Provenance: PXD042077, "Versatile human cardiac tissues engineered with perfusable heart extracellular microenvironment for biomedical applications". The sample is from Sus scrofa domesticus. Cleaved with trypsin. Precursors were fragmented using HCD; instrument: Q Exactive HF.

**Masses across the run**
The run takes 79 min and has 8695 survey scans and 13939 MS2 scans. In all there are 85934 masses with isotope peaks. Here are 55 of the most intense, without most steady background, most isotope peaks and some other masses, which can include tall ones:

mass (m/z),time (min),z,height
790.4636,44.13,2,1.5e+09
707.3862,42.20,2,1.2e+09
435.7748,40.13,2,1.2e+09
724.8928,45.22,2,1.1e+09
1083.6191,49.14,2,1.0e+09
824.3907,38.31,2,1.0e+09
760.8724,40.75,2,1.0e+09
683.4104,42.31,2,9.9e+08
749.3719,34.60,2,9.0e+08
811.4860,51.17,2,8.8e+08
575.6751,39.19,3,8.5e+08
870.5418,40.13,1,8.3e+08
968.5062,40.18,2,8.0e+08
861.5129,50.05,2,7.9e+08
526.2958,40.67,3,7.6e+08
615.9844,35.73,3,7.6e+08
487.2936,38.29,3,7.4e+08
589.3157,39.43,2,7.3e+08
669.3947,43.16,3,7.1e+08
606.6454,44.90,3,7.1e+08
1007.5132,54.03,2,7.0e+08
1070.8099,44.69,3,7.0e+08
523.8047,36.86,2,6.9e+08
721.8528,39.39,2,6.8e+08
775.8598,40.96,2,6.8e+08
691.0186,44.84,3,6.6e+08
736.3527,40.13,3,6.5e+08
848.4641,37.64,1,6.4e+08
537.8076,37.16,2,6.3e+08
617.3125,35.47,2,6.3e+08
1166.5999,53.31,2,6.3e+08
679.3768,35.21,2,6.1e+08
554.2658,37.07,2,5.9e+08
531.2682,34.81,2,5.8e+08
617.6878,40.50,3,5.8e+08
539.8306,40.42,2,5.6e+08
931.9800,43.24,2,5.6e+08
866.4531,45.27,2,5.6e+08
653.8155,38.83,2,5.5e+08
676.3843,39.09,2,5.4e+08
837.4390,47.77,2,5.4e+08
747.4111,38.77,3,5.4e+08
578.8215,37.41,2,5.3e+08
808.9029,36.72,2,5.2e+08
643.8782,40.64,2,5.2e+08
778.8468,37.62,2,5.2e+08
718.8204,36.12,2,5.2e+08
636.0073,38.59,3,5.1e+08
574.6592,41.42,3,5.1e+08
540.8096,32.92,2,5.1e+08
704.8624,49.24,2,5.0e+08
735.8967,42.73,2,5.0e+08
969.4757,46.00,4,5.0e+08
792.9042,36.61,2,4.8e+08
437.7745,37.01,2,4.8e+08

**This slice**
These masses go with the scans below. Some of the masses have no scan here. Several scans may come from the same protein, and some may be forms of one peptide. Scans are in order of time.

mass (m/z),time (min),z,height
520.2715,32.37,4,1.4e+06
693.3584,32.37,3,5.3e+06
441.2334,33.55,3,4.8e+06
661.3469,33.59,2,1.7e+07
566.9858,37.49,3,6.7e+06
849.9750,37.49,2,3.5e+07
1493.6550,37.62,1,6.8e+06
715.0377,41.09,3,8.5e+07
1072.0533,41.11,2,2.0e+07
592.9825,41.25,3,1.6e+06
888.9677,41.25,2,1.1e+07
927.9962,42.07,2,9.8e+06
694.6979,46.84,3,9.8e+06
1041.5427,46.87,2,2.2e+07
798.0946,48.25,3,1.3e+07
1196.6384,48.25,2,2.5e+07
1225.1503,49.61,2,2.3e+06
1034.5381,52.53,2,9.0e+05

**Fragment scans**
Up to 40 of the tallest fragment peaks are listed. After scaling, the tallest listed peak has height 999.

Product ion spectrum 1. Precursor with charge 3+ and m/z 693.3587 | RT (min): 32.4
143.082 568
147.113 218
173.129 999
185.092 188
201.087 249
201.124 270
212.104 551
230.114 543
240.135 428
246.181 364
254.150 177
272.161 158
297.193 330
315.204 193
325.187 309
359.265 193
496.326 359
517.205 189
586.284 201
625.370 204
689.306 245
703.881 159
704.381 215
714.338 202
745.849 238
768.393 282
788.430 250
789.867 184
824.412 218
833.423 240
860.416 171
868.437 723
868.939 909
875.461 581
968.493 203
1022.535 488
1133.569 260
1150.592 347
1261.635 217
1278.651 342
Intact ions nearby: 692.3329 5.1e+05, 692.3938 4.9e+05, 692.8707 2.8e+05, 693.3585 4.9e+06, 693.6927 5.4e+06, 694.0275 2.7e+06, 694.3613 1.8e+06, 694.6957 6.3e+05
Marked peaks: 143.082 is b2, 147.113 is y1, 173.129 is internal SI-CO, 201.087 is internal AE, 201.124 is internal SI, 212.104 is b3-H2O, 230.114 is b3, 246.181 is y2, 254.150 is internal ASI-H2O, 272.161 is internal ASI, 325.187 is b4-H2O, 359.265 is y3, 496.326 is y4, 517.205 is internal SYEH, 625.370 is y5, 703.881 is y11 2+, 704.381 is y11 2+ 13C, 768.393 is y12 2+, 788.430 is y6, 824.412 is y13-NH3 2+, 860.416 is b15 2+, 868.437 is y14 2+, 868.939 is y14 2+ 13C, 875.461 is y7, 968.493 is y16 2+, 1022.535 is y8, 1133.569 is y9-NH3, 1150.592 is y9, 1261.635 is y10-NH3, 1278.651 is y10
First choice: AASIAEEKQQFSYEHIVK
ID confidence: very high, 99%
Protein: Titin (A0A8D0P1X1)

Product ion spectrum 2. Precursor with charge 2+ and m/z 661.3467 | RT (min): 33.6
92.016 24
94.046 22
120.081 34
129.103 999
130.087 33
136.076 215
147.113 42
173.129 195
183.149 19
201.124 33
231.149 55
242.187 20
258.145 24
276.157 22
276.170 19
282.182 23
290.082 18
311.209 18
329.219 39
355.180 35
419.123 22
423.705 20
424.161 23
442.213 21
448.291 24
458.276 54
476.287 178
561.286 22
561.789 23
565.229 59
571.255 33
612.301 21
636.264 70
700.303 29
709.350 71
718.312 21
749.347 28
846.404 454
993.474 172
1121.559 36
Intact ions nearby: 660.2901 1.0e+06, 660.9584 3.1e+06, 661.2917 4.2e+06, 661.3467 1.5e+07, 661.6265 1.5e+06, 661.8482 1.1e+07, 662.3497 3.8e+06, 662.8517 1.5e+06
Marked peaks: 120.081 is immonium F, 129.103 is y1-H2O, 130.087 is y1-NH3, 147.113 is y1, 173.129 is a2, 201.124 is b2, 242.187 is internal LK, 258.145 is y2-H2O, 276.157 is y2, 276.170 is internal KF, 282.182 is internal PLA, 290.082 is internal C[Carbamidomethyl]E, 311.209 is b3-H2O, 329.219 is b3, 419.123 is internal C[Carbamidomethyl]EE, 423.705 is y7 2+, 442.213 is internal PLAC[Carbamidomethyl], 448.291 is a4, 458.276 is b4-H2O, 476.287 is b4, 561.286 is y9 2+, 561.789 is y9 2+ 13C, 565.229 is y4, 571.255 is internal PLAC[Carbamidomethyl]E, 636.264 is y5, 749.347 is y6, 846.404 is y7, 993.474 is y8, 1121.559 is y9
First choice: SLKFPLAC[Carbamidomethyl]EEK
ID confidence: very high, 99%
Protein: Titin (A0A8D0P1X1)

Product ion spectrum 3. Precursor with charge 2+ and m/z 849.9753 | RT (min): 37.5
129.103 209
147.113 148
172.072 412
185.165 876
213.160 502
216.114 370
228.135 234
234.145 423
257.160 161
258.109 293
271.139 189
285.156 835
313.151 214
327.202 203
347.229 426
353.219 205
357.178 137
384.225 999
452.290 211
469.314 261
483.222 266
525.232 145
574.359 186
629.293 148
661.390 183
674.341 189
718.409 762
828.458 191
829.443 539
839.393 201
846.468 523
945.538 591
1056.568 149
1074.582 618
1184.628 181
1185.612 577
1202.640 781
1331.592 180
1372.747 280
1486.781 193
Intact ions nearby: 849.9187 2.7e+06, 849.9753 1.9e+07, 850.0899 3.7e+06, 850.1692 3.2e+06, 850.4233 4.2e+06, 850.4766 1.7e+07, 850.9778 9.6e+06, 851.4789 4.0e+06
Marked peaks: 129.103 is y1-H2O, 147.113 is y1, 172.072 is internal NG, 185.165 is a2, 213.160 is b2, 228.135 is internal IN, 234.145 is y2, 258.109 is internal QE, 285.156 is internal ING, 327.202 is b3, 347.229 is y3, 357.178 is internal QEV, 384.225 is b4, 574.359 is y5, 661.390 is y6, 718.409 is y7, 828.458 is y8-H2O, 829.443 is y8-NH3, 846.468 is y8, 945.538 is y9, 1056.568 is y10-H2O, 1074.582 is y10, 1184.628 is y11-H2O, 1185.612 is y11-NH3, 1202.640 is y11, 1372.747 is y13, 1486.781 is y14
First choice: VINGIQEVQGSNILSK
ID confidence: very high, 99%
Protein: Titin (A0A8D0P1X1)

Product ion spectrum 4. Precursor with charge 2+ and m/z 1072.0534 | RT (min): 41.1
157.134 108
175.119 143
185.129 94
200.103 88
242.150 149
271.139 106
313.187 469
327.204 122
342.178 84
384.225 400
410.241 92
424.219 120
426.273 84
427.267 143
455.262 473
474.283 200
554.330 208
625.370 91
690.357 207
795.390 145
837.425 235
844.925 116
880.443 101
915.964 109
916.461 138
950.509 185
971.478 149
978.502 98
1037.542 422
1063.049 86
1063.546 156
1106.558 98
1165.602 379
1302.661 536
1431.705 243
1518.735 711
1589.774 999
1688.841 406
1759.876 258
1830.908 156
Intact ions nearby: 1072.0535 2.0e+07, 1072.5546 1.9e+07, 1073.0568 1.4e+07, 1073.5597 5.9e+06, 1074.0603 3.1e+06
Marked peaks: 157.134 is a2, 175.119 is y1, 185.129 is b2, 200.103 is internal QA, 242.150 is internal LQ, 271.139 is internal QAA, 313.187 is b3, 384.225 is b4, 427.267 is a5, 455.262 is b5, 474.283 is y3, 554.330 is b6, 625.370 is b7, 690.357 is y5, 795.390 is y13 2+, 837.425 is y6, 844.925 is y14 2+, 880.443 is y15 2+, 915.964 is y16 2+, 916.461 is y16 2+ 13C, 950.509 is y7, 971.478 is y17-NH3 2+, 978.502 is b10, 1037.542 is y8, 1063.049 is precursor-H2O 2+, 1063.546 is precursor-NH3 2+, 1106.558 is b11, 1165.602 is y9, 1302.661 is y10, 1431.705 is y11, 1518.735 is y12, 1589.774 is y13, 1688.841 is y14, 1759.876 is y15, 1830.908 is y16
First choice: ALQAAVASEHQSLFSEWLR
ID confidence: very high, 99%
Protein: Titin (A0A8D0P1X1)

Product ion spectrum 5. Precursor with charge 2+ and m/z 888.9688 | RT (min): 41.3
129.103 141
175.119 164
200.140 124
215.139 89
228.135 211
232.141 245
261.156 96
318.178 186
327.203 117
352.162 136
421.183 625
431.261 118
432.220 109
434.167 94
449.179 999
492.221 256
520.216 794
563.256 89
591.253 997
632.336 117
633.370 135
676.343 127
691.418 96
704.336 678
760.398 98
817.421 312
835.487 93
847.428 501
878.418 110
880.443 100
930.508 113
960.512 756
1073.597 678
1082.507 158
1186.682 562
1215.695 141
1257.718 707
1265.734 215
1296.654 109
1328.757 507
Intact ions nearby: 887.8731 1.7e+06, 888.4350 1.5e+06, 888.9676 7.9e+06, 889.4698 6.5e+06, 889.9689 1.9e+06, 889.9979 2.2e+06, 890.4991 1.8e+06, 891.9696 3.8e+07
Marked peaks: 175.119 is y1, 232.141 is y2, 421.183 is a4, 432.220 is y4, 449.179 is b4, 492.221 is a5, 520.216 is b5, 563.256 is a6, 591.253 is b6, 632.336 is y6, 676.343 is a7, 704.336 is b7, 760.398 is y7, 817.421 is b8, 847.428 is y8, 930.508 is b9, 960.512 is y9, 1073.597 is y10, 1186.682 is y11, 1257.718 is y12, 1328.757 is y13
First choice: [Gln->pyro-Glu]-QEAHAALILSQSLAEGR
ID confidence: very high, 99%
Protein: Titin (A0A8D0P1X1)

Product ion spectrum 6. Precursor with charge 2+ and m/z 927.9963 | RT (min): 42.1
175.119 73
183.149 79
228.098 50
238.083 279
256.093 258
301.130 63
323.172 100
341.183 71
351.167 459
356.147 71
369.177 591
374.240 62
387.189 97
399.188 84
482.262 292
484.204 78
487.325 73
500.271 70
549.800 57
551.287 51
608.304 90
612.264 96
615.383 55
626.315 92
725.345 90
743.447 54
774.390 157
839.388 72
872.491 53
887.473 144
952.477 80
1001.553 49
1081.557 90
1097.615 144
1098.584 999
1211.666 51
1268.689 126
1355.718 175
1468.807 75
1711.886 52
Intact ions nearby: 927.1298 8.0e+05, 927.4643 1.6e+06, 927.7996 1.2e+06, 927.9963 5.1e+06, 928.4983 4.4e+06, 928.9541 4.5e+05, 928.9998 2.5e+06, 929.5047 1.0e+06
Marked peaks: 256.093 is b2-H2O, 356.147 is internal PEE, 369.177 is b3-H2O, 374.240 is y3, 387.189 is b3, 482.262 is b4-H2O, 484.204 is internal PEEQ, 487.325 is y4, 500.271 is b4, 549.800 is y9 2+, 612.264 is internal PEEQQ, 615.383 is y5, 626.315 is b6-H2O, 725.345 is internal PEEQQL, 743.447 is y6, 872.491 is y7, 1081.557 is y9-NH3, 1098.584 is y9, 1211.666 is y10, 1268.689 is y11, 1355.718 is y12, 1468.807 is y13
First choice: [Carbamidomethyl]-ESLLSGIPEEQQLNLK
ID confidence: moderate, 65%
Alternatives: E[Carbamidomethyl]SLLSGIPEEQQLNLK (very low, 5%)
Localization is not certain.
Protein: Titin (A0A8D0P1X1), if the peptide is right

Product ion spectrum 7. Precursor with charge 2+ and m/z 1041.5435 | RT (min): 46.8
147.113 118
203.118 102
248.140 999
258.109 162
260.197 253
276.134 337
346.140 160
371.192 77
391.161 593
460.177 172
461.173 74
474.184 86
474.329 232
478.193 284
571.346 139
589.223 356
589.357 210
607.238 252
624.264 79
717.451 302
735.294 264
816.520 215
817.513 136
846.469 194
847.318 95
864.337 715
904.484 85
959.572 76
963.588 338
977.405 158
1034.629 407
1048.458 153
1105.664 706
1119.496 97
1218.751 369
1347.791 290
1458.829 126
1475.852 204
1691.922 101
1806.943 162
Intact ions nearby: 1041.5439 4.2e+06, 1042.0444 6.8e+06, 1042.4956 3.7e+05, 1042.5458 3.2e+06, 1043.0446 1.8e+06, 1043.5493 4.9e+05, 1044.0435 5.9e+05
Marked peaks: 147.113 is y1, 248.140 is a2, 258.109 is internal EQ, 260.197 is y2, 276.134 is b2, 371.192 is internal QEI, 391.161 is b3, 474.184 is internal SEQE, 474.329 is y4, 478.193 is b4, 571.346 is y5-H2O, 589.223 is b5-H2O, 589.357 is y5, 607.238 is b5, 717.451 is y6, 735.294 is b6, 816.520 is y7, 846.469 is y15 2+, 847.318 is b7-NH3, 864.337 is b7, 963.588 is y8, 1034.629 is y9, 1048.458 is b9, 1105.664 is y10, 1119.496 is b10, 1218.751 is y11, 1347.791 is y12, 1458.829 is y13-NH3, 1475.852 is y13, 1691.922 is y15, 1806.943 is y16
First choice: [Carbamidomethyl]-AFDSEQEIAAFVKDTILK
ID confidence: moderate, 75%
Protein: Titin (A0A8D0P1X1), if the peptide is right

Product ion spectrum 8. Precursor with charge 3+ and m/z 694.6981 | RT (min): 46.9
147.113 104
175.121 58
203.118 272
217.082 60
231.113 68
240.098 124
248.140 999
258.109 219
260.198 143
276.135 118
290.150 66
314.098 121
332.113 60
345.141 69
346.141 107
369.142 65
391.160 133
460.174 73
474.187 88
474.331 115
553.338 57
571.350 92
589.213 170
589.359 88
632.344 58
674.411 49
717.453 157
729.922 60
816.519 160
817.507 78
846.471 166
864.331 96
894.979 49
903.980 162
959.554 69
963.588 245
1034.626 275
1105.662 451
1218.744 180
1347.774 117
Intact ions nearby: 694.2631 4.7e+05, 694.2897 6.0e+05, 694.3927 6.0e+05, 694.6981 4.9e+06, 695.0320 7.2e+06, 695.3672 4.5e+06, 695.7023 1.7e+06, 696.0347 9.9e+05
Marked peaks: 147.113 is y1, 217.082 is internal SE, 240.098 is internal EQ-H2O, 248.140 is a2, 258.109 is internal EQ, 260.198 is y2, 276.135 is b2, 290.150 is internal AAF, 345.141 is internal SEQ, 391.160 is b3, 474.187 is internal SEQE, 474.331 is y4, 553.338 is y10 2+, 571.350 is y5-H2O, 589.359 is y5, 674.411 is y12 2+, 717.453 is y6, 729.922 is y13-NH3 2+, 816.519 is y7, 846.471 is y15 2+, 864.331 is b7, 894.979 is y16-H2O 2+, 903.980 is y16 2+, 963.588 is y8, 1034.626 is y9, 1105.662 is y10, 1218.744 is y11, 1347.774 is y12
First choice: [Carbamidomethyl]-AFDSEQEIAAFVKDTILK
ID confidence: moderate, 70%
Protein: Titin (A0A8D0P1X1), if the peptide is right

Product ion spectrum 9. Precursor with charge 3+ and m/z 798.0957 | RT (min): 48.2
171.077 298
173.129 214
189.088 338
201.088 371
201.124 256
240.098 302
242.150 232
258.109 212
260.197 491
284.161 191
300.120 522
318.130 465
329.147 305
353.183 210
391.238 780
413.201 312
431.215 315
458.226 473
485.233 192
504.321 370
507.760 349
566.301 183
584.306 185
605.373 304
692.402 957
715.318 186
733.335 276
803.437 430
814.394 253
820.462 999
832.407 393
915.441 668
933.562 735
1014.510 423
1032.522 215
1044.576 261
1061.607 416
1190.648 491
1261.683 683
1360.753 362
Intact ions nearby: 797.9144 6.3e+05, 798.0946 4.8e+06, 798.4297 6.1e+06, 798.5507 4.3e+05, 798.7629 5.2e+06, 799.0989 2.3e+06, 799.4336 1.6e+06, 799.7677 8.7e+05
Marked peaks: 171.077 is b2-H2O, 173.129 is internal LS-CO, 189.088 is b2, 201.088 is internal AE, 201.124 is internal LS, 240.098 is internal EQ-H2O, 242.150 is internal QL, 258.109 is internal EQ, 260.197 is y2, 300.120 is b3-H2O, 318.130 is b3, 329.147 is internal AEQ, 391.238 is y3, 413.201 is b4-H2O, 431.215 is b4, 504.321 is y4, 605.373 is y5, 692.402 is y6, 733.335 is b7, 803.437 is y7-NH3, 814.394 is b8-H2O, 820.462 is y7, 832.407 is b8, 915.441 is b9-H2O, 1014.510 is b10-H2O, 1032.522 is b10, 1044.576 is y9-NH3, 1061.607 is y9, 1190.648 is y10, 1261.683 is y11, 1360.753 is y12
First choice: TSELSSQVTVVAEQLQSTIMLK
ID confidence: very high, 99%
Protein: Titin (A0A8D0P1X1)

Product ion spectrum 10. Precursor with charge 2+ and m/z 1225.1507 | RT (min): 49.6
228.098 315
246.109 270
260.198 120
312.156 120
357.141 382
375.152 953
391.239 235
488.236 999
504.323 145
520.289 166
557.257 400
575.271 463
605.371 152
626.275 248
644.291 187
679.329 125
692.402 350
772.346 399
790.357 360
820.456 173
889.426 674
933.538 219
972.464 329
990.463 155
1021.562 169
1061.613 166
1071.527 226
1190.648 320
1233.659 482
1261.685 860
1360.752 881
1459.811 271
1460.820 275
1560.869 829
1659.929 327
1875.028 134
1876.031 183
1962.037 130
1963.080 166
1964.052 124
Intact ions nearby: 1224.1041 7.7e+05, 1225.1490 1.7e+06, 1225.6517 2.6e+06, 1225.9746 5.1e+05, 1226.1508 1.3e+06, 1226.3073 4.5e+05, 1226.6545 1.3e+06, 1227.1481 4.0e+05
Compared with scan 9, this peptide measures about 57.02 Da heavier. The peaks in common include that scan's y4, y5, y6, y7, y9, y10, y11 and y12. Moved by the same mass: that scan's b2 to 246.109, b3 to 375.152, b4 to 488.236, b7 to 790.357, b8 to 889.426.
Marked peaks: 228.098 is b2-H2O, 246.109 is b2, 260.198 is y2, 357.141 is b3-H2O, 375.152 is b3, 391.239 is y3, 488.236 is b4, 504.323 is y4, 557.257 is b5-H2O, 575.271 is b5, 605.371 is y5, 644.291 is b6-H2O, 692.402 is y6, 772.346 is b7-H2O, 790.357 is b7, 820.456 is y7, 889.426 is b8, 933.538 is y8, 972.464 is b9-H2O, 1061.613 is y9, 1071.527 is b10-H2O, 1190.648 is y10, 1261.685 is y11, 1360.752 is y12, 1459.811 is y13, 1460.820 is y13 13C, 1560.869 is y14, 1659.929 is y15, 1875.028 is y17, 1876.031 is y17 13C
First choice: [Carbamidomethyl]-TSELSSQVTVVAEQLQSTIMLK
ID confidence: moderate, 75%
Protein: Titin (A0A8D0P1X1), if the peptide is right

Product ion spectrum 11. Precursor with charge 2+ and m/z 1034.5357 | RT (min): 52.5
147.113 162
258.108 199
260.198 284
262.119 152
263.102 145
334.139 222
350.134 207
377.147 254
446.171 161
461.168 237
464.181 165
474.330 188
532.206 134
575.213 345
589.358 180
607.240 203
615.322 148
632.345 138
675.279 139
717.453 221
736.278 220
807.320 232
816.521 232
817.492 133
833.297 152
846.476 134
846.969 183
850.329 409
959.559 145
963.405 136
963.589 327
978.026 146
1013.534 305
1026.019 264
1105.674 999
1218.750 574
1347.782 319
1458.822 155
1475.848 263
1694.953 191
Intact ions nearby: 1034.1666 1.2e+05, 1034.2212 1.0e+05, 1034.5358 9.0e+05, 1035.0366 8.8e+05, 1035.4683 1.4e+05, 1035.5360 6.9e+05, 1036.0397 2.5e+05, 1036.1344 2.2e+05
Marked peaks: 147.113 is y1, 258.108 is internal EQ, 260.198 is y2, 262.119 is b2, 263.102 is internal FD, 350.134 is internal FDS, 377.147 is b3, 446.171 is b4-H2O, 464.181 is b4, 474.330 is y4, 575.213 is b5-H2O, 589.358 is y5, 717.453 is y6, 816.521 is y7, 833.297 is b7-NH3, 850.329 is b7, 963.405 is b8, 963.589 is y8, 1026.019 is precursor-NH3 2+, 1105.674 is y10, 1218.750 is y11, 1347.782 is y12, 1458.822 is y13-NH3, 1475.848 is y13
First choice: [Carbamyl]-AFDSEQEIAAFVKDTILK
ID confidence: high, 90%
Protein: Titin (A0A8D0P1X1)

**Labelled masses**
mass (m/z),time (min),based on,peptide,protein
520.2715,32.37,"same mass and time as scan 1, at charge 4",AASIAEEKQQFSYEHIVK,Titin (A0A8D0P1X1)
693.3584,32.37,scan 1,AASIAEEKQQFSYEHIVK,Titin (A0A8D0P1X1)
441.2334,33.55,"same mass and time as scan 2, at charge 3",SLKFPLAC[Carbamidomethyl]EEK,Titin (A0A8D0P1X1)
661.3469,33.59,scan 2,SLKFPLAC[Carbamidomethyl]EEK,Titin (A0A8D0P1X1)
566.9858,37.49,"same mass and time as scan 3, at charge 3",VINGIQEVQGSNILSK,Titin (A0A8D0P1X1)
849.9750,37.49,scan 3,VINGIQEVQGSNILSK,Titin (A0A8D0P1X1)
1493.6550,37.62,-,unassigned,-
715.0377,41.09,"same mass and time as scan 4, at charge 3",ALQAAVASEHQSLFSEWLR,Titin (A0A8D0P1X1)
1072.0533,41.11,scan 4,ALQAAVASEHQSLFSEWLR,Titin (A0A8D0P1X1)
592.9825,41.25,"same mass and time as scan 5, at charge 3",[Gln->pyro-Glu]-QEAHAALILSQSLAEGR,Titin (A0A8D0P1X1)
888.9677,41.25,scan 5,[Gln->pyro-Glu]-QEAHAALILSQSLAEGR,Titin (A0A8D0P1X1)
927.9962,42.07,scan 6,[Carbamidomethyl]-ESLLSGIPEEQQLNLK (uncertain),"Titin (A0A8D0P1X1), if the peptide is right"
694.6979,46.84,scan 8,[Carbamidomethyl]-AFDSEQEIAAFVKDTILK (uncertain),"Titin (A0A8D0P1X1), if the peptide is right"
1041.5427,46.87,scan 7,[Carbamidomethyl]-AFDSEQEIAAFVKDTILK (uncertain),"Titin (A0A8D0P1X1), if the peptide is right"
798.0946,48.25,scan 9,TSELSSQVTVVAEQLQSTIMLK,Titin (A0A8D0P1X1)
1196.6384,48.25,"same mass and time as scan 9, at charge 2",TSELSSQVTVVAEQLQSTIMLK,Titin (A0A8D0P1X1)
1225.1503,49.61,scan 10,[Carbamidomethyl]-TSELSSQVTVVAEQLQSTIMLK (uncertain),"Titin (A0A8D0P1X1), if the peptide is right"
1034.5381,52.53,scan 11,[Carbamyl]-AFDSEQEIAAFVKDTILK,Titin (A0A8D0P1X1)

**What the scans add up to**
- Scans 1, 2, 3, 4, 5, 9 and 11: 7 peptides of Titin (A0A8D0P1X1). These scans cover residues 3818-3875, 4012-4028, 4077-4087, 4114-4129 and 4151-4169 of its 27034 residues. Scans 6, 7, 8 and 10 may belong here too.